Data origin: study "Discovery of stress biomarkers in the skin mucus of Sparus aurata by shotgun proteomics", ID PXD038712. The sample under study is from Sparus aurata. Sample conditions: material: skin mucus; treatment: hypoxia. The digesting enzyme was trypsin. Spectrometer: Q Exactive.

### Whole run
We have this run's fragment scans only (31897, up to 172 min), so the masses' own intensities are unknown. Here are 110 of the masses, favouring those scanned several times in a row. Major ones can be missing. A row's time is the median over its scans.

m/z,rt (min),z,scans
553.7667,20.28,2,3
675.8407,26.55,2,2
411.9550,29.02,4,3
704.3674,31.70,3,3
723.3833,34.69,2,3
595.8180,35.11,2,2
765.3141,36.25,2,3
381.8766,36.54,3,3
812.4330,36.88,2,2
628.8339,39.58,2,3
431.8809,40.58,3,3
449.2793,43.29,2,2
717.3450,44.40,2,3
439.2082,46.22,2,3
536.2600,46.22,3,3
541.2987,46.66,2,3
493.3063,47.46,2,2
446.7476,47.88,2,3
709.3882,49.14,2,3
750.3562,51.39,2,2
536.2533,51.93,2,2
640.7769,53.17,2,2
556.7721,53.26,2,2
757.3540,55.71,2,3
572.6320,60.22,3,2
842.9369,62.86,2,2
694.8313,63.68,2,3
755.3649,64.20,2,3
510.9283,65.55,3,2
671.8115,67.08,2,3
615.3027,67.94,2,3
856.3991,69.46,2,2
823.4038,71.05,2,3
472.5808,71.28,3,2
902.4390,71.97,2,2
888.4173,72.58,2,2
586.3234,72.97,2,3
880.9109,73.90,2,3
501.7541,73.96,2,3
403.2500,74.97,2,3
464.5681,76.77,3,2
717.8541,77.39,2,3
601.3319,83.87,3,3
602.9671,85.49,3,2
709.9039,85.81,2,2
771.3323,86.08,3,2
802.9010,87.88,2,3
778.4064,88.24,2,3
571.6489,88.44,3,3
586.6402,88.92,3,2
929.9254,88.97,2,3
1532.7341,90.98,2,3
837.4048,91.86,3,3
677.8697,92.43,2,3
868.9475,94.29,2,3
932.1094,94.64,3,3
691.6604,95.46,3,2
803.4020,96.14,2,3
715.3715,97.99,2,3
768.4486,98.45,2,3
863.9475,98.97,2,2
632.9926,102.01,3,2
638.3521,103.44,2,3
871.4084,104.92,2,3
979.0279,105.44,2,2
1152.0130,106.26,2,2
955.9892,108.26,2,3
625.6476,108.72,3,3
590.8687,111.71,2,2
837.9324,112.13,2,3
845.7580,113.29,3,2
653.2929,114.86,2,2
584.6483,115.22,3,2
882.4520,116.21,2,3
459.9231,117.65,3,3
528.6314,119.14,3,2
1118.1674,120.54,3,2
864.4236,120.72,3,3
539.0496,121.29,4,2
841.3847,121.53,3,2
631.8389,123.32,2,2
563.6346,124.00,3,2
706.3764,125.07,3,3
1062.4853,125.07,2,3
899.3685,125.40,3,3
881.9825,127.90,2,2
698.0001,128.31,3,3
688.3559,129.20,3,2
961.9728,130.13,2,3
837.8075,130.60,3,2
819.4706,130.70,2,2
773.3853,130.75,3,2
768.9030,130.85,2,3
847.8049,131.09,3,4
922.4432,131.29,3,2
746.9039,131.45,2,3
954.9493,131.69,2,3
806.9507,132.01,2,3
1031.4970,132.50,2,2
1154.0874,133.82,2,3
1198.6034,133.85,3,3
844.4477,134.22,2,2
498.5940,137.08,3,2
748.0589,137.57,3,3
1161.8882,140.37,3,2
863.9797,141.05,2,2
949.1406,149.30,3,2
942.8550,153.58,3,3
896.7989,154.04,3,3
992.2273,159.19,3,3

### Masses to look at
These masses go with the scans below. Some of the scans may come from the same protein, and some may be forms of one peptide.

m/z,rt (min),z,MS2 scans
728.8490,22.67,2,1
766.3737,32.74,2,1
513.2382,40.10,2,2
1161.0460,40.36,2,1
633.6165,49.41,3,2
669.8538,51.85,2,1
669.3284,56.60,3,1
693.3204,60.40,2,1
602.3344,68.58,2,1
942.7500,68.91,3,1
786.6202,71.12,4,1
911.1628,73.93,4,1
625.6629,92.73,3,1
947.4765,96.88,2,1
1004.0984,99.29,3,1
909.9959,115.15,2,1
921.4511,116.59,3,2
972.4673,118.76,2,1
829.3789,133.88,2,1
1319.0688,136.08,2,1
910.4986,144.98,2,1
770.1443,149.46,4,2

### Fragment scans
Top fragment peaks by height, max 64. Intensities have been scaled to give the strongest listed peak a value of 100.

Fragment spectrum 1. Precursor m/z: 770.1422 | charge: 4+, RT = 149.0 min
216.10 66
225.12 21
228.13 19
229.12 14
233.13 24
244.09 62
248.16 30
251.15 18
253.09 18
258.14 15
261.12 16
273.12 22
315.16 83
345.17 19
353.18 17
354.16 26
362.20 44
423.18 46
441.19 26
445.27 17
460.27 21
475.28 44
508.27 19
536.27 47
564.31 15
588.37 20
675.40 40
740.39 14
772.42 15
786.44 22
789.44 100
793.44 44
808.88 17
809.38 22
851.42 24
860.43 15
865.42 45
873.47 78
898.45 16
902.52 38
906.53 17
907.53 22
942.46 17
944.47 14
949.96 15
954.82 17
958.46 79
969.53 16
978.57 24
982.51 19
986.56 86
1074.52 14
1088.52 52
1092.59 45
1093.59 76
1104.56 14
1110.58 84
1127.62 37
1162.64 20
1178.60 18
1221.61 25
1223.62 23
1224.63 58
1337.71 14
Best match: SQGILHSFSGTETDRIWPYINSLLNTK - fairly high
From: GTP:AMP phosphotransferase AK3, mitochondrial (AK4, A0A671VDT3)
What each peak is: y2 (248.16), y3 (362.20), y4 (475.28), y5 (588.37), y6 (675.40), y7 (789.44), y8 (902.52), y10 (1162.64), y19++ (1104.56), y21++ (1221.61), y22+++ (860.43), y25+++ (954.82), b2 (216.10), b3 (273.12), b15++ (808.88), b16++ (865.42), b17++ (958.46), b19++ (1088.52), y3-NH3 (345.17), y7-NH3 (772.42), b17-NH3++ (949.96), internal INS (315.16), b15++ iso1 (809.38)

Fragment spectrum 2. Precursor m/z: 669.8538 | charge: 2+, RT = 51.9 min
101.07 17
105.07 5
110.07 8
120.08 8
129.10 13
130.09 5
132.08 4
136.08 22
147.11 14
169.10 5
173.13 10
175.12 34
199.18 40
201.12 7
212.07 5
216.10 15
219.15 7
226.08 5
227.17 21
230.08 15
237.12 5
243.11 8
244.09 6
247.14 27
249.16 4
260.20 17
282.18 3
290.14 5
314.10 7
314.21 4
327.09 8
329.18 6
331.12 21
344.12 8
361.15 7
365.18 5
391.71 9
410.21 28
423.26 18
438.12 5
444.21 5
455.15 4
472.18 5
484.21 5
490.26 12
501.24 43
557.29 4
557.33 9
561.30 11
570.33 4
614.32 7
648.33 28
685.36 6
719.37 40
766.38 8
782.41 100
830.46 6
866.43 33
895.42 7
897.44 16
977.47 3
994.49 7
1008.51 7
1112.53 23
Best match: ILSQDPALPNDR - high
From: Cadherin-1 (CDH1, A0A0E3DBY0)
What each peak is: y1 (175.12), y2 (290.14), y4 (501.24), y5 (614.32), y6 (685.36), y7 (782.41), y7++ (391.71), y8 (897.44), y10 (1112.53), b2 (227.17), b3 (314.21), b5 (557.29), y4-NH3 (484.21), a2 (199.18), internal PAL (282.18), internal LSQ (329.18), internal SQD (331.12), internal LSQD (444.21), imm Q (101.07)

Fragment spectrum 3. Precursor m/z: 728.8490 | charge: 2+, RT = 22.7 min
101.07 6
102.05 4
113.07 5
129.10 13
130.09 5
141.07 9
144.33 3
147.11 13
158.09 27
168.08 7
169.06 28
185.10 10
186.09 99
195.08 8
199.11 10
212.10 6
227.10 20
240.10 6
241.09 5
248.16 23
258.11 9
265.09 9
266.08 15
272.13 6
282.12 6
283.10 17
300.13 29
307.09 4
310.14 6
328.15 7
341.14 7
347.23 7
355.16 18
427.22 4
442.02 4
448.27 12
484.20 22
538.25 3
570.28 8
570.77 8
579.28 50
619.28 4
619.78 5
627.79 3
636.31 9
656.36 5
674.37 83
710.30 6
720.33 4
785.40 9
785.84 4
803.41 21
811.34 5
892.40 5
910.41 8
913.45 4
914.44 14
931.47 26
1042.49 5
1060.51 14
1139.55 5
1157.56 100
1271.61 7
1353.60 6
Best match: NANPEQEPETVTK - high
From: Crystallin beta-gamma domain containing 1a (crybg1a, A0A671W128)
What each peak is: y1 (147.11), y2 (248.16), y3 (347.23), y4 (448.27), y6 (674.37), y7 (803.41), y8 (931.47), y9 (1060.51), y10 (1157.56), y10++ (579.28), y11 (1271.61), y11++ (636.31), b2 (186.09), b3 (300.13), y1-H2O (129.10), y1-NH3 (130.09), y6-H2O (656.36), y7-H2O (785.40), y8-H2O (913.45), y8-NH3 (914.44), y9-H2O (1042.49), y10-H2O (1139.55), y10-H2O++ (570.28), y10-NH3++ (570.77), y11-NH3++ (627.79), b2-H2O (168.08), b2-NH3 (169.06), b3-H2O (282.12), b3-NH3 (283.10), a2 (158.09), a3 (272.13), precursor-NH3++ (720.33), internal PE-CO (199.11), internal NP (212.10), internal PE (227.10), internal EQ-H2O (240.10), internal EQ (258.11), internal PET-H2O (310.14), internal PET (328.15), internal NPE (341.14), internal PEQ (355.16), internal PETV (427.22), internal PEQE (484.20), internal PEQEPE (710.30), imm Q (101.07), imm E (102.05)

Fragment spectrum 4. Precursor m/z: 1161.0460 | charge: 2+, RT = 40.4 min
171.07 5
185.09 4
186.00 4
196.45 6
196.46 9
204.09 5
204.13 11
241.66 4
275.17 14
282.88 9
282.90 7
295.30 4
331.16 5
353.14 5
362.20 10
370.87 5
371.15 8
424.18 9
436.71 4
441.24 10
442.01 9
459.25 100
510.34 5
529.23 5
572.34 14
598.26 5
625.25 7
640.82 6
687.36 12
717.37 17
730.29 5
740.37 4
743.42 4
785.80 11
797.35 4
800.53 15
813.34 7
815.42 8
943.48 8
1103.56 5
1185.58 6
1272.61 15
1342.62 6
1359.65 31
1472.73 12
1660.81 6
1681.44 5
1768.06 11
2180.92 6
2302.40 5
Best match: EATSASNSTLSSNQQQDLPSAGK - high
From: Crystallin beta-gamma domain containing 1a (crybg1a, A0A671W128)
What each peak is: y2 (204.13), y3 (275.17), y4 (362.20), y5 (459.25), y6 (572.34), y7 (687.36), y8 (815.42), y9 (943.48), y11 (1185.58), y12 (1272.61), y13 (1359.65), y14 (1472.73), y16 (1660.81), y5-H2O (441.24), y13-NH3 (1342.62), b4-H2O (371.15), b6-H2O (529.23), b8-H2O (730.29), internal PS (185.09), internal ATSA (331.16)

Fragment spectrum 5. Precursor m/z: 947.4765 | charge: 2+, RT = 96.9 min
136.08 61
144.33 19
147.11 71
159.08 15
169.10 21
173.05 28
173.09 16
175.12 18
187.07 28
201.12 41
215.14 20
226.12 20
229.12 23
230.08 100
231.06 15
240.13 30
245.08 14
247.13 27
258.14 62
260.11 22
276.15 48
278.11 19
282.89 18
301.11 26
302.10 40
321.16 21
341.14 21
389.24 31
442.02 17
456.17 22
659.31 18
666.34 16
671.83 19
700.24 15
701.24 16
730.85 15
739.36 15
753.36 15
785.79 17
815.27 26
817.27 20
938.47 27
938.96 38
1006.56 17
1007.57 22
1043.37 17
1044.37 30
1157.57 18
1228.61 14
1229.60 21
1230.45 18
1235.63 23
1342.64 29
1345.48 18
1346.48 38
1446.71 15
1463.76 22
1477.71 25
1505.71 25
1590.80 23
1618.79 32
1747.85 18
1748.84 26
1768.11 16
Best match: ATMQNLNDRLANYLEK - high
From: Keratin 15 (krt94, A0A671TYG0) (or a close relative)
What each peak is: y1 (147.11), y2 (276.15), y3 (389.24), y5 (666.34), y8 (1006.56), y10 (1235.63), y13 (1590.80), b2 (173.09), b6 (659.31), b10 (1157.57), b11 (1228.61), b12 (1342.64), b12++ (671.83), b13 (1505.71), b13++ (753.36), b14 (1618.79), b15 (1747.85), y2-H2O (258.14), a13 (1477.71), precursor-H2O++ (938.47), precursor-NH3++ (938.96), imm Y (136.08), b15 iso1 (1748.84)

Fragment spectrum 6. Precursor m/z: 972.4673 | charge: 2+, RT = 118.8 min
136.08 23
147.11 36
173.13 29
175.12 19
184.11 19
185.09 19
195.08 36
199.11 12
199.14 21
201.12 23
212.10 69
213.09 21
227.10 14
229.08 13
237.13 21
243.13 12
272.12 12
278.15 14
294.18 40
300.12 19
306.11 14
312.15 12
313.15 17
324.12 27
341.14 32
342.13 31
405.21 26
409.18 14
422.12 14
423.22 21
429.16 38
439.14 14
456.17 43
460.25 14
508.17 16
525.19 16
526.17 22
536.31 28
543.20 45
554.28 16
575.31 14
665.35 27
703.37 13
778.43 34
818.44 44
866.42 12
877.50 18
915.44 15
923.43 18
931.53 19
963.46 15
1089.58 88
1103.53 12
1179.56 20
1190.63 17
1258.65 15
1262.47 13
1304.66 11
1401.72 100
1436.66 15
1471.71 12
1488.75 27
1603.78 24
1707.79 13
Best match: VHGDVGMAGVAIDTVEDMK - fairly high
From: Methylmalonyl-CoA mutase, mitochondrial (MMUT, A0A671UGK9)
What each peak is: y1 (147.11), y2 (278.15), y14 (1436.66), y17 (1707.79), b2 (237.13), b4 (409.18), b10 (923.43), b12++ (554.28), y10-NH3 (1103.53), precursor-H2O++ (963.46)

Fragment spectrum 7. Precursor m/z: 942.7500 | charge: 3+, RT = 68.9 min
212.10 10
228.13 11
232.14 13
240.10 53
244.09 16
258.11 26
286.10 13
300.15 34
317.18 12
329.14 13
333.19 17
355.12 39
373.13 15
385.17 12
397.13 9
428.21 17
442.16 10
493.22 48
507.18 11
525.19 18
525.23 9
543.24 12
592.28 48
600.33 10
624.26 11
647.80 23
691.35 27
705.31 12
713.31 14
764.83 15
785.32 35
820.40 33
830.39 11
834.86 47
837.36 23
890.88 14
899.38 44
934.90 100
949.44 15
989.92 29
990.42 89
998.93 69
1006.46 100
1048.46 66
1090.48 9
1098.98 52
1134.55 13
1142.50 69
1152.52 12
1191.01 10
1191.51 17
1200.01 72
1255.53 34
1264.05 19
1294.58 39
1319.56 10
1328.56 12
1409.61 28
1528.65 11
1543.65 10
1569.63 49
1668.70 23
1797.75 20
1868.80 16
Best match: GLEQDSTVQAEVC[+57.0215]DC[+57.0215]KGEEVVC[+57.0215]TGR - high
From: Cadherin-1 (CDH1, A0A0E3DBY0)
What each peak is: y2 (232.14), y3 (333.19), y4 (493.22), y5 (592.28), y6 (691.35), y7 (820.40), y8 (949.44), y9 (1006.46), y10 (1134.55), y11 (1294.58), y11++ (647.80), y12 (1409.61), y12++ (705.31), y13 (1569.63), y13++ (785.32), y14 (1668.70), y14++ (834.86), y15 (1797.75), y15++ (899.38), y16 (1868.80), y16++ (934.90), y17++ (998.93), y18++ (1048.46), y19++ (1098.98), y20++ (1142.50), y21++ (1200.01), y22++ (1264.05), y23++ (1328.56), b3 (300.15), b4 (428.21), b5 (543.24), b8 (830.39), y17-H2O++ (989.92), y17-NH3++ (990.42), y21-H2O++ (1191.01), y21-NH3++ (1191.51), y22-NH3++ (1255.53), y23-H2O++ (1319.56), b5-H2O (525.23), b7-H2O (713.31), internal VQ (228.13), internal EQ-H2O (240.10), internal QD (244.09), internal EQ (258.11), internal QAE (329.14), internal EQD-H2O (355.12), internal EQD (373.13)

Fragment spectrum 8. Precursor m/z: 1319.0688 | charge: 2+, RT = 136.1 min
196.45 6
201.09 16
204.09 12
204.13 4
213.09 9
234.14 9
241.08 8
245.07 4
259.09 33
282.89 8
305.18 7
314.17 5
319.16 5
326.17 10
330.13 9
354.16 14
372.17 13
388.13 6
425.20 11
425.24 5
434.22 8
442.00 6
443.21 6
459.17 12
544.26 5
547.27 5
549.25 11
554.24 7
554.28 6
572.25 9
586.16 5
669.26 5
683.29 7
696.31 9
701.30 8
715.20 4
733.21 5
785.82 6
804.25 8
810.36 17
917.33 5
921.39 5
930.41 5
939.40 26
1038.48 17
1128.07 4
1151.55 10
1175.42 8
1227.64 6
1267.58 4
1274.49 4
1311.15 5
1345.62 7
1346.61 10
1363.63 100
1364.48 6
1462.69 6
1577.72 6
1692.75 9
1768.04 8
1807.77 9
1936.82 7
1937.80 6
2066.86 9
Best match: EEIAEEEDDDVPDLVENFDEASK - high
From: Transcription factor BTF3 (LOC115571890, A0A671VFF9)
What each peak is: y2 (234.14), y3 (305.18), y4 (434.22), y5 (549.25), y6 (696.31), y7 (810.36), y8 (939.40), y9 (1038.48), y10 (1151.55), y12 (1363.63), y13 (1462.69), y14 (1577.72), y15 (1692.75), y16 (1807.77), y17 (1936.82), b2 (259.09), b3 (372.17), b4 (443.21), b5 (572.25), b6 (701.30), b10 (1175.42), b11 (1274.49), y8-H2O (921.39), y12-H2O (1345.62), y12-NH3 (1346.61), b2-H2O (241.08), b3-H2O (354.16), b4-H2O (425.20), b5-H2O (554.24), b6-H2O (683.29), a5 (544.26), internal AE (201.09), internal PD (213.09), internal ED (245.07), internal EIA (314.17), internal PDL (326.17), internal AEE (330.13), internal EEE (388.13), internal VPDL (425.24), internal AEEE (459.17), internal PDLVE (554.28)

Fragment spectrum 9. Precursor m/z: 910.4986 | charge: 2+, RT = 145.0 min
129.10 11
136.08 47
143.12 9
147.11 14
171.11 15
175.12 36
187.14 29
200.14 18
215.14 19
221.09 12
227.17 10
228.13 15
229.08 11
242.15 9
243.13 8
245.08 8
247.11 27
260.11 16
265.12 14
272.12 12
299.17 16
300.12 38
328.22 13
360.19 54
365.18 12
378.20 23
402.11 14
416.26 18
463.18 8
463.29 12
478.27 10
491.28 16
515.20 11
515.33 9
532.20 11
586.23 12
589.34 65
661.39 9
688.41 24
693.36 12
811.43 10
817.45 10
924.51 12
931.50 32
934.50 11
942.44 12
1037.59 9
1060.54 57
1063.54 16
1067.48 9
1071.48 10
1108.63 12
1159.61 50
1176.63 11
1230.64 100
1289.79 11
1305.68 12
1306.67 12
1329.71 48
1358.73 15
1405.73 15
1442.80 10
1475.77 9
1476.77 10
Best match: YTLLVAVENEVPFAVR - high
From: Cadherin-1 (CDH1, A0A0E3DBY0)
What each peak is: y1 (175.12), y5 (589.34), y6 (688.41), y7 (817.45), y8 (931.50), y9 (1060.54), y10 (1159.61), y11 (1230.64), y12 (1329.71), y13 (1442.80), b2 (265.12), b3 (378.20), b4 (491.28), b6 (661.39), b13 (1475.77), b2-H2O (247.11), b3-H2O (360.19), a4 (463.29), internal VA-CO (143.12), internal VA (171.11), internal TL-CO (187.14), internal TL (215.14), internal LL (227.17), internal TLL (328.22), imm Y (136.08), b13 iso1 (1476.77)

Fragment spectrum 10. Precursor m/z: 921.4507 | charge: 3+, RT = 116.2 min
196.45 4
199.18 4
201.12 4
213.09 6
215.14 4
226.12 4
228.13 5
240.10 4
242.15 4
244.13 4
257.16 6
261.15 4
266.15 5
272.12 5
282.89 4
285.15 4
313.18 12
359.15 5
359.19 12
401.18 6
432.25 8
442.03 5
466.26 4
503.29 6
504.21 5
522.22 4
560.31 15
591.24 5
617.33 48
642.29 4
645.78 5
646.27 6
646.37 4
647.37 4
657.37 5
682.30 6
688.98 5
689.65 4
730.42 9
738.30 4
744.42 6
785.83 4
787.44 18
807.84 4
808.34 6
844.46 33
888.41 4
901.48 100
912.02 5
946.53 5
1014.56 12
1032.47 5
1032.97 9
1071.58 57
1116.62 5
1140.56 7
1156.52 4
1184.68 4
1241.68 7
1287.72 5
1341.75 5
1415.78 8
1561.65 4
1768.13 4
Best match: TSTSYSFRSSSGGTGGGIGLGGGLGGAGTVR as its M+1 isotope - fairly high
From: Keratin 15 (krt94, A0A671TYG0) (or a close relative)
What each peak is: y4 (432.25), y5 (503.29), y6 (560.31), y7 (617.33), y8 (730.42), y9 (787.44), y10 (844.46), y11 (901.48), y12 (1014.56), y13 (1071.58), y14 (1184.68), y15 (1241.68), y2-NH3 (257.16), b3-H2O (272.12), b4-H2O (359.15), b5-H2O (522.22), internal TV (201.12), internal GGI (228.13), internal GGGI (285.15)

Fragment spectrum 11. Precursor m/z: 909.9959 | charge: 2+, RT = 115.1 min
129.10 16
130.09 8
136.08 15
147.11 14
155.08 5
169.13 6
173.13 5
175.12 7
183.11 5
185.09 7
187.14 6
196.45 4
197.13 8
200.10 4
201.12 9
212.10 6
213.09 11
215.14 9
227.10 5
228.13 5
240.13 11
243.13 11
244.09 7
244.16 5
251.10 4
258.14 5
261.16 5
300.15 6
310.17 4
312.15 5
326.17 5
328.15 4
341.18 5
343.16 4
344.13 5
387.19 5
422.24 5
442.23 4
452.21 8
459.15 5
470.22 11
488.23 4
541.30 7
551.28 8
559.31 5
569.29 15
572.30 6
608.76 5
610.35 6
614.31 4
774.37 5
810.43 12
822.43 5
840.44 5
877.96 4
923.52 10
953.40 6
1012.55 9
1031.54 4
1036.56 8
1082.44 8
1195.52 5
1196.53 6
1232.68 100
Best match: GSLETVPVLTAQAEIYK - high
From: NF-kappa-B essential modulator (ikbkg, A0A671TTF8)
What each peak is: y1 (147.11), y2 (310.17), y7 (822.43), y9 (1036.56), y11 (1232.68), b3 (258.14), b4 (387.19), b5 (488.23), y1-H2O (129.10), y1-NH3 (130.09), b3-H2O (240.13), b5-H2O (470.22), b6-H2O (569.29), internal VP-CO (169.13), internal SL-CO (173.13), internal SL-H2O (183.11), internal LT-CO (187.14), internal VP (197.13), internal AQ (200.10), internal SL (201.12), internal LT (215.14), internal LE (243.13), internal QAEI (442.23), internal PVLTAQ (610.35), imm Y (136.08)

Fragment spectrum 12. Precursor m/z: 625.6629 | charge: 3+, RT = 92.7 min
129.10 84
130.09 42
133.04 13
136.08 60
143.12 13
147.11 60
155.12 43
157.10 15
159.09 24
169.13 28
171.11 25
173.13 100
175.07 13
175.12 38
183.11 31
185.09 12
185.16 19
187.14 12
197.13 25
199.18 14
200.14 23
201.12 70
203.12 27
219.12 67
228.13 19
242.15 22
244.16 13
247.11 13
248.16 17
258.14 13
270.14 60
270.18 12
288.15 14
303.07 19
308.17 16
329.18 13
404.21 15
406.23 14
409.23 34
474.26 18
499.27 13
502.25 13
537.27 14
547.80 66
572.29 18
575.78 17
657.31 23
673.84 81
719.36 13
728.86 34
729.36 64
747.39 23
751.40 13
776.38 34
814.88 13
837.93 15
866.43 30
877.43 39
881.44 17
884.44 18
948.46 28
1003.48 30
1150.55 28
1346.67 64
Best match: ISSIQPVFHDTLMGTTK - high
From: Crystallin beta-gamma domain containing 1a (crybg1a, A0A671W128)
What each peak is: y1 (147.11), y2 (248.16), y4 (406.23), y5 (537.27), y7 (751.40), y8 (866.43), y9 (1003.48), y9++ (502.25), y10 (1150.55), y10++ (575.78), y12 (1346.67), y12++ (673.84), y15++ (837.93), y16++ (881.44), b2 (201.12), b3 (288.15), y1-H2O (129.10), y1-NH3 (130.09), y13-H2O++ (728.86), y13-NH3++ (729.36), b2-H2O (183.11), b3-H2O (270.14), a2 (173.13), internal PV-CO (169.13), internal SS (175.07), internal PV (197.13), internal IQ (242.15), internal SIQ (329.18)
Probable co-eluting peptide: TPSSPVSC[+57.0215]LATGFYPHR (3+, m/z 626.31): y1 (175.12), y3 (409.23), y4 (572.29), y5 (719.36), y6 (776.38), y7 (877.43), y8 (948.46)

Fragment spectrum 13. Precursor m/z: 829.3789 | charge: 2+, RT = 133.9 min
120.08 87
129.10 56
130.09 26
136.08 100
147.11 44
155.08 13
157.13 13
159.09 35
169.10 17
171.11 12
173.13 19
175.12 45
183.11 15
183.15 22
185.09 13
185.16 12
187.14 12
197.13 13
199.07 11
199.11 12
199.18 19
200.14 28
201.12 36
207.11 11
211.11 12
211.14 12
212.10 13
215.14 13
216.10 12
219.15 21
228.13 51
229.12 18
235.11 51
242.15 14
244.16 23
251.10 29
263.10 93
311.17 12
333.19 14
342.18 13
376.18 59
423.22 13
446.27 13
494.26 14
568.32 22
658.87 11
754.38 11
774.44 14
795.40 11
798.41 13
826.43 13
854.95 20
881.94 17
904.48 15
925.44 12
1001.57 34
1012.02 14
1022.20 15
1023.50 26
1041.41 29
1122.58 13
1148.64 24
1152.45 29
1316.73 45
Best match: DFLIQGMDEDAFEK - fairly high
From: UDP-glucose ceramide glucosyltransferase-like 1 (UGGT2, A0A671W0D9)
What each peak is: y1 (147.11), y3 (423.22), y4 (494.26), y9 (1041.41), b2 (263.10), b3 (376.18), y1-H2O (129.10), y1-NH3 (130.09), y10-NH3 (1152.45), a2 (235.11), imm F (120.08)

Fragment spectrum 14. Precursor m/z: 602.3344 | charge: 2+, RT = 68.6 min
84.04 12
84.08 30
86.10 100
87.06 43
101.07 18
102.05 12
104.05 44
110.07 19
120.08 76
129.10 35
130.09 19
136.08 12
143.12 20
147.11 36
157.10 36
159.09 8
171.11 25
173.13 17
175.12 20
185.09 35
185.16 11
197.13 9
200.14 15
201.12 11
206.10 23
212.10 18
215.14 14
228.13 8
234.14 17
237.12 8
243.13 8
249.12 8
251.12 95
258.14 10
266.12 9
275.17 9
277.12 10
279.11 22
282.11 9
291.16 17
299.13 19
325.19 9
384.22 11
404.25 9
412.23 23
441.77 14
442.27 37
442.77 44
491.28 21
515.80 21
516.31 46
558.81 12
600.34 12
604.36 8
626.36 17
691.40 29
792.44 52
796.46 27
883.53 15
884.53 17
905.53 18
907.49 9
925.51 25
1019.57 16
Best match: SPNLTSISLGSK - high
From: Crystallin beta-gamma domain containing 1a (crybg1a, A0A671W128)
What each peak is: y1 (147.11), y2 (234.14), y3 (291.16), y4 (404.25), y5 (491.28), y6 (604.36), y7 (691.40), y8 (792.44), y9 (905.53), y10 (1019.57), y11++ (558.81), b2 (185.09), b3 (299.13), y1-H2O (129.10), y1-NH3 (130.09), b3-NH3 (282.11), a2 (157.10), internal SLG (258.14), internal PNL (325.19), imm K-NH3 (84.08), imm L/I (86.10), imm N (87.06)
Probable co-eluting peptide: MFEGLTLHQK (2+, m/z 602.31): y2 (275.17), b2 (279.11), y3 (412.23), y5 (626.36), y7 (796.46), y8 (925.51)

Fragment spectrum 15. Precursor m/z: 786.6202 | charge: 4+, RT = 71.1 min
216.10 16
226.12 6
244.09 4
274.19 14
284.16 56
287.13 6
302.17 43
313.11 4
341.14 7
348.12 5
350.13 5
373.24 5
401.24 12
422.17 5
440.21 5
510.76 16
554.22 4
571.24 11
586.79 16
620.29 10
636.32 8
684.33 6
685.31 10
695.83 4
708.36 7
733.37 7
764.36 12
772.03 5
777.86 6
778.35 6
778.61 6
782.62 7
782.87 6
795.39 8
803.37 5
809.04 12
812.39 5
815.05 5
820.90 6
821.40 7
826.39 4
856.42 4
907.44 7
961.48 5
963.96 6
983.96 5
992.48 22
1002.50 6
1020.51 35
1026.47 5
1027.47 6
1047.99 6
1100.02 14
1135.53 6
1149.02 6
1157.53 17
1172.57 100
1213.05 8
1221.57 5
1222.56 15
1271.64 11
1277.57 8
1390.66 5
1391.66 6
Best match: QSASTNIQDSQGNTALHLAC[+57.0215]DEERVEAAK - fairly high
From: 26S proteasome non-ATPase regulatory subunit 10 (PSMD10, A0A671YXH4)
What each peak is: y11 (1277.57), y12 (1390.66), y12++ (695.83), y13++ (764.36), y14++ (820.90), y15++ (856.42), y17++ (963.96), y18++ (992.48), y20++ (1100.02), y21++ (1157.53), y21+++ (772.03), b2 (216.10), b3 (287.13), y18-NH3++ (983.96), y19-NH3++ (1047.99), y21-NH3++ (1149.02), y22-NH3++ (1213.05), b6-H2O (571.24), b7-H2O (684.33), b7-NH3 (685.31), b8-H2O (812.39), y14++ iso1 (821.40), y12 iso1 (1391.66)
Probable co-eluting peptide: TTVVPDQVLGTDAEK (2+, m/z 786.91): b3 (302.17), b4 (401.24), y6 (620.29), y7 (733.37), y11 (1172.57), y12 (1271.64)

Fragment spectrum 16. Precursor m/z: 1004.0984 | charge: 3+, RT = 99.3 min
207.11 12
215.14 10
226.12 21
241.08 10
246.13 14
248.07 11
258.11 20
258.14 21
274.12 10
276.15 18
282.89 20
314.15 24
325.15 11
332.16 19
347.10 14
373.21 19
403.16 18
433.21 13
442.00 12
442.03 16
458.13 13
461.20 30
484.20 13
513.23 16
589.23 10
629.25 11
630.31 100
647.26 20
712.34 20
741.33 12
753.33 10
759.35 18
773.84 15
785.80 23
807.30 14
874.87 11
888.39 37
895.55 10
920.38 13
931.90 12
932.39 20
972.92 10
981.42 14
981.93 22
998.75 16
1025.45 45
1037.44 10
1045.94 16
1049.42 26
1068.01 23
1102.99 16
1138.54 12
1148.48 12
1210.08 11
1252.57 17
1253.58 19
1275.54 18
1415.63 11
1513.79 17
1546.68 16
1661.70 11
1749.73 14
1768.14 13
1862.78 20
Best match: PSFEGEC[+57.0215]IEVNSDMYNLHEEPQEEK - high
From: Crystallin beta-gamma domain containing 1a (crybg1a, A0A671W128)
What each peak is: y2 (276.15), y5 (630.31), y6 (759.35), y7 (888.39), y8 (1025.45), y8++ (513.23), y9 (1138.54), y10 (1252.57), y11 (1415.63), y12 (1546.68), y12++ (773.84), y13 (1661.70), y14++ (874.87), y15 (1862.78), y15++ (931.90), y16++ (981.42), y17++ (1045.94), y21++ (1275.54), b3 (332.16), b4 (461.20), b6 (647.26), b7 (807.30), b8 (920.38), b9 (1049.42), b10 (1148.48), y2-H2O (258.14), y6-H2O (741.33), y16-NH3++ (972.92), y17-NH3++ (1037.44), b3-H2O (314.15), b6-H2O (629.25), a4 (433.21), internal PQ (226.12), internal C[+57.0215]I-CO (246.13), internal QE (258.11), internal C[+57.0215]I (274.12), internal GEC[+57.0215] (347.10), internal EC[+57.0215]I (403.16), internal EEPQ (484.20), y15++ iso1 (932.39), y16++ iso1 (981.93), y10 iso1 (1253.58)

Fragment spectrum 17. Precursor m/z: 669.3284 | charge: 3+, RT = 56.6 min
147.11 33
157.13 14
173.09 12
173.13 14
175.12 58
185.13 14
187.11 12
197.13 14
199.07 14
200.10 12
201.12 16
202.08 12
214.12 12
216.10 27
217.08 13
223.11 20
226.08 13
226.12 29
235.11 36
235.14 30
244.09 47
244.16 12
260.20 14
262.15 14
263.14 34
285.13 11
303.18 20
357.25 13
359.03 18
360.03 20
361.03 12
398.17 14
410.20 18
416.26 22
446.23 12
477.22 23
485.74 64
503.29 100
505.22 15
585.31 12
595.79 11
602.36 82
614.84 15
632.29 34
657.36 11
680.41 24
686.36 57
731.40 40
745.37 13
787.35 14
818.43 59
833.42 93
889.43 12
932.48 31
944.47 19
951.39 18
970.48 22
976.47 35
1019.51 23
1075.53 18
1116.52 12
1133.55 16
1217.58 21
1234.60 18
Best match: GSVNETAITNSNSEVSIQR - high
From: Crystallin beta-gamma domain containing 1a (crybg1a, A0A671W128)
What each peak is: y1 (175.12), y2 (303.18), y3 (416.26), y4 (503.29), y5 (602.36), y6 (731.40), y7 (818.43), y8 (932.48), y9 (1019.51), y10 (1133.55), y11 (1234.60), y10-NH3 (1116.52), y11-NH3 (1217.58), b3-H2O (226.12)

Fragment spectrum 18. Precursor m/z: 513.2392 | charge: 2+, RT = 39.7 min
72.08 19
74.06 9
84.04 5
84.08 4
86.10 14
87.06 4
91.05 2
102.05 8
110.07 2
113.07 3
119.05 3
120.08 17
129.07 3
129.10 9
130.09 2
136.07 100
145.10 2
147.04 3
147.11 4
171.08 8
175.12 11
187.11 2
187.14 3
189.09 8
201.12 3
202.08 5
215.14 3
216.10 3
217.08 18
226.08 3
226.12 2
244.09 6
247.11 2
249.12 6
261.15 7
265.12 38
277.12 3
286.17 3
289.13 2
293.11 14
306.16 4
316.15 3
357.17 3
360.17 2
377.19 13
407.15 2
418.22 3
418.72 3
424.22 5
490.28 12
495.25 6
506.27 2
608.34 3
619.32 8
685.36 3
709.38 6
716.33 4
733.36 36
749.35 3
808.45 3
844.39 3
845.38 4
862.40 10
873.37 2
Best match: YENELAMR - high
From: Keratin 15 (krt94, A0A671TYG0) (or a close relative)
What each peak is: y1 (175.12), y2 (306.16), y3 (377.19), y4 (490.28), y5 (619.32), y6 (733.36), y7 (862.40), b2 (293.11), b3 (407.15), y2-NH3 (289.13), y3-NH3 (360.17), y6-NH3 (716.33), y7-H2O (844.39), y7-NH3 (845.38), a2 (265.12), internal EN-CO (216.10), internal EN-H2O (226.08), internal EN (244.09), internal NEL (357.17), imm E-H2O (84.04), imm L/I (86.10), imm N (87.06), imm E (102.05), imm Y (136.07)

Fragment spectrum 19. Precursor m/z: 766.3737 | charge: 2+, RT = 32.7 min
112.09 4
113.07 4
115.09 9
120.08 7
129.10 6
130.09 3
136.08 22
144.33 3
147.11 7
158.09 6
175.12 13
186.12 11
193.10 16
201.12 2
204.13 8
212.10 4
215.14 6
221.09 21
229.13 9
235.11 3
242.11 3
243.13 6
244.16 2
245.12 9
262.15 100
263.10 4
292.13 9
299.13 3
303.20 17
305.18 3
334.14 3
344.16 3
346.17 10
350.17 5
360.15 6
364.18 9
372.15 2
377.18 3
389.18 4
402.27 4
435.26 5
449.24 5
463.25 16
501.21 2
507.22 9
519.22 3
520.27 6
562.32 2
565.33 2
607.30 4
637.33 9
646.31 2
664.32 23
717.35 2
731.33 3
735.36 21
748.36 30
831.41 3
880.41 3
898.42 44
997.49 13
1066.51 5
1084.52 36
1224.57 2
Best match: GYARSVYAGSGGTGTK - fairly high
From: Keratin 15 (krt94, A0A671TYG0) (or a close relative)
What each peak is: y1 (147.11), y3 (305.18), y5 (463.25), y6 (520.27), y7 (607.30), y8 (664.32), y9 (735.36), y10 (898.42), y11 (997.49), y12 (1084.52), b2 (221.09), b3 (292.13), y1-H2O (129.10), y1-NH3 (130.09), y8-H2O (646.31), y9-H2O (717.35), y10-H2O (880.41), y12-H2O (1066.51), a2 (193.10), internal YA (235.11), internal SVY (350.17), imm R-NH3 (112.09), imm Y (136.08)

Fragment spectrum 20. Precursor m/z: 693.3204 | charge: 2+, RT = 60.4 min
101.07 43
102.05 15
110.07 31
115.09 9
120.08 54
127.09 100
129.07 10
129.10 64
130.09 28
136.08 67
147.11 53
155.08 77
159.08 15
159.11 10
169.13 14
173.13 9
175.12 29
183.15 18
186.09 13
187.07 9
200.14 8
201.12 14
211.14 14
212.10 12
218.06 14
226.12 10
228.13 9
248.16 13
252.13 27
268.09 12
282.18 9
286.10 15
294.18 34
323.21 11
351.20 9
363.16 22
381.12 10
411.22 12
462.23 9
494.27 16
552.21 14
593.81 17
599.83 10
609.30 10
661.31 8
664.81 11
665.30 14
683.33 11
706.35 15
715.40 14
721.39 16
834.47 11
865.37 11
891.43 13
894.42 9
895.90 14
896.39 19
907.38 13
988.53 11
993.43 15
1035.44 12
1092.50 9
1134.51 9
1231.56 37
Best match: GPPVQDMSYYTK - high
From: Pre-mRNA 3'-end-processing factor FIP1 (fip1l1b, A0A671YH15)
What each peak is: y1 (147.11), y2 (248.16), y3 (411.22), y5 (661.31), y7 (907.38), y8 (1035.44), y9 (1134.51), y10 (1231.56), y11++ (664.81), b2 (155.08), b3 (252.13), b4 (351.20), y1-H2O (129.10), y1-NH3 (130.09), b5-NH3 (462.23), a2 (127.09), a4 (323.21), internal PPV (294.18), imm Q (101.07), imm Y (136.08)

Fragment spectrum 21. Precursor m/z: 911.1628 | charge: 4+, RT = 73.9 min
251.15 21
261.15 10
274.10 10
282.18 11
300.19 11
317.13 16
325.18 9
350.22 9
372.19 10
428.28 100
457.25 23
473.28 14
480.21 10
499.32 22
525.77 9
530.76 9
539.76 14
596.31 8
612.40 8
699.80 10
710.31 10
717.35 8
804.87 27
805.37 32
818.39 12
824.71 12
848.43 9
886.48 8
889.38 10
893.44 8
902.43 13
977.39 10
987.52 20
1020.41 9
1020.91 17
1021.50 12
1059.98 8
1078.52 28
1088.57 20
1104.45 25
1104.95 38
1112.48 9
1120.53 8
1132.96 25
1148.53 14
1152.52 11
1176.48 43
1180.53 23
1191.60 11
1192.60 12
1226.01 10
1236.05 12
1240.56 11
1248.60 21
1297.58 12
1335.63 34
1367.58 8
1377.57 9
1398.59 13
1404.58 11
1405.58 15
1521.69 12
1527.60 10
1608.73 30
Best match: LAQENHSLQGLVSGPASSSNHC[+57.0215]C[+57.0215]SSSQTEDLQGR - fairly high
From: NF-kappa-B essential modulator (ikbkg, A0A671TTF8)
What each peak is: y4 (473.28), y6 (717.35), y7 (818.39), y10 (1120.53), y12 (1367.58), y13 (1527.60), y18++ (1020.41), y20++ (1104.45), y21++ (1132.96), y22++ (1176.48), y23++ (1226.01), b8 (893.44), b9 (1021.50), b10 (1078.52), b10++ (539.76), b11 (1191.60), b11++ (596.31), b10-H2O++ (530.76), internal LVS-H2O (282.18), internal LVS (300.19), y18++ iso1 (1020.91), y20++ iso1 (1104.95), b11 iso1 (1192.60)

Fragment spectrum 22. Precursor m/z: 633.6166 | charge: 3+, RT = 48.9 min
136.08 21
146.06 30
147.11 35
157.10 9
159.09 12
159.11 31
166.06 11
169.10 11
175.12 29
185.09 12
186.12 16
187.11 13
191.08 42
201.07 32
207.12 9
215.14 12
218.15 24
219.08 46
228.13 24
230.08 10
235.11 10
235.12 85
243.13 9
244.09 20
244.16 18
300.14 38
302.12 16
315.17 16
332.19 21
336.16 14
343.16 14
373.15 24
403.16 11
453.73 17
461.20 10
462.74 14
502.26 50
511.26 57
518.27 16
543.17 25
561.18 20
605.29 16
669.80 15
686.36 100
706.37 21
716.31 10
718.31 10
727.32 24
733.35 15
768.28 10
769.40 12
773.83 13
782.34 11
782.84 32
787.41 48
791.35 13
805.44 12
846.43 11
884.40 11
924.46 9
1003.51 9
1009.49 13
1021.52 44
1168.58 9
Best match: MSVQDSDDPHTPAWNAK - high
From: Cadherin-1 (CDH1, A0A0E3DBY0)
What each peak is: y1 (147.11), y2 (218.15), y3 (332.19), y4 (518.27), y6 (686.36), y7 (787.41), y8 (924.46), y8++ (462.74), y9 (1021.52), y9++ (511.26), y12++ (669.80), y13++ (727.32), y14++ (791.35), y16++ (884.40), b2 (219.08), y3-NH3 (315.17), y7-H2O (769.40), y8-H2O++ (453.73), y9-H2O (1003.51), y9-H2O++ (502.26), y13-H2O++ (718.31), y14-H2O++ (782.34), y14-NH3++ (782.84), b2-H2O (201.07), b3-H2O (300.14), a2 (191.08), internal SV-CO (159.11), internal PA (169.10), internal SV (187.11), internal PH-CO (207.12), internal VQ (228.13), internal PH (235.12), internal QD (244.09), internal PHT (336.16), internal VQD (343.16), imm W (159.09)

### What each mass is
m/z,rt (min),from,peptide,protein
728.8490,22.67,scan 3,NANPEQEPETVTK,crybg1a
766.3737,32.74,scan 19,GYARSVYAGSGGTGTK,krt94 (or a close relative)
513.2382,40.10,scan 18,YENELAMR,krt94 (or a close relative)
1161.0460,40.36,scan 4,EATSASNSTLSSNQQQDLPSAGK,crybg1a
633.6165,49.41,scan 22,MSVQDSDDPHTPAWNAK,CDH1
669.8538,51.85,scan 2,ILSQDPALPNDR,CDH1
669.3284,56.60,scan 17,GSVNETAITNSNSEVSIQR,crybg1a
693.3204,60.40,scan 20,GPPVQDMSYYTK,fip1l1b
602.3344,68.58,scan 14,SPNLTSISLGSK,crybg1a
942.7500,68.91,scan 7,GLEQDSTVQAEVC[+57.0215]DC[+57.0215]KGEEVVC[+57.0215]TGR,CDH1
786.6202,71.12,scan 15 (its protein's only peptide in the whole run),QSASTNIQDSQGNTALHLAC[+57.0215]DEERVEAAK,PSMD10 (rests on one peptide)
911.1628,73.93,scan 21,LAQENHSLQGLVSGPASSSNHC[+57.0215]C[+57.0215]SSSQTEDLQGR,ikbkg
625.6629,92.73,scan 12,ISSIQPVFHDTLMGTTK,crybg1a
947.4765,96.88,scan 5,ATMQNLNDRLANYLEK,krt94 (or a close relative)
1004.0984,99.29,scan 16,PSFEGEC[+57.0215]IEVNSDMYNLHEEPQEEK,crybg1a
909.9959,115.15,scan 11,GSLETVPVLTAQAEIYK,ikbkg
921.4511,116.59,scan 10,TSTSYSFRSSSGGTGGGIGLGGGLGGAGTVR as its M+1 isotope,krt94 (or a close relative)
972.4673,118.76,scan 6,VHGDVGMAGVAIDTVEDMK,MMUT
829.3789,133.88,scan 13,DFLIQGMDEDAFEK,UGGT2
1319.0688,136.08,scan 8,EEIAEEEDDDVPDLVENFDEASK,Transcription factor BTF3 (A0A671VFF9)
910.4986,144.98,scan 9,YTLLVAVENEVPFAVR,CDH1
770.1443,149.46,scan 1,SQGILHSFSGTETDRIWPYINSLLNTK,AK4

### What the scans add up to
- Scans 2, 7, 9 and 22: 4 peptides of Cadherin-1 (CDH1, A0A0E3DBY0). These scans cover residues 327-338, 419-435, 474-489 and 696-720 of its 902 residues.
- Scans 3, 4, 12, 14, 16 and 17: 6 peptides of Crystallin beta-gamma domain containing 1a (crybg1a, A0A671W128). These scans cover residues 194-205, 1492-1510, 1540-1552, 1830-1852, 2171-2195 and 2343-2359 of its 2667 residues.
- Scans 5, 10, 18 and 19: 4 peptides of Keratin 15 (krt94, A0A671TYG0). These scans cover residues 5-35, 37-52, 116-131 and 203-210 of its 457 residues.
- Scans 11 and 21: 2 peptides of NF-kappa-B essential modulator (ikbkg, A0A671TTF8). These scans cover residues 91-124 and 483-499 of its 628 residues.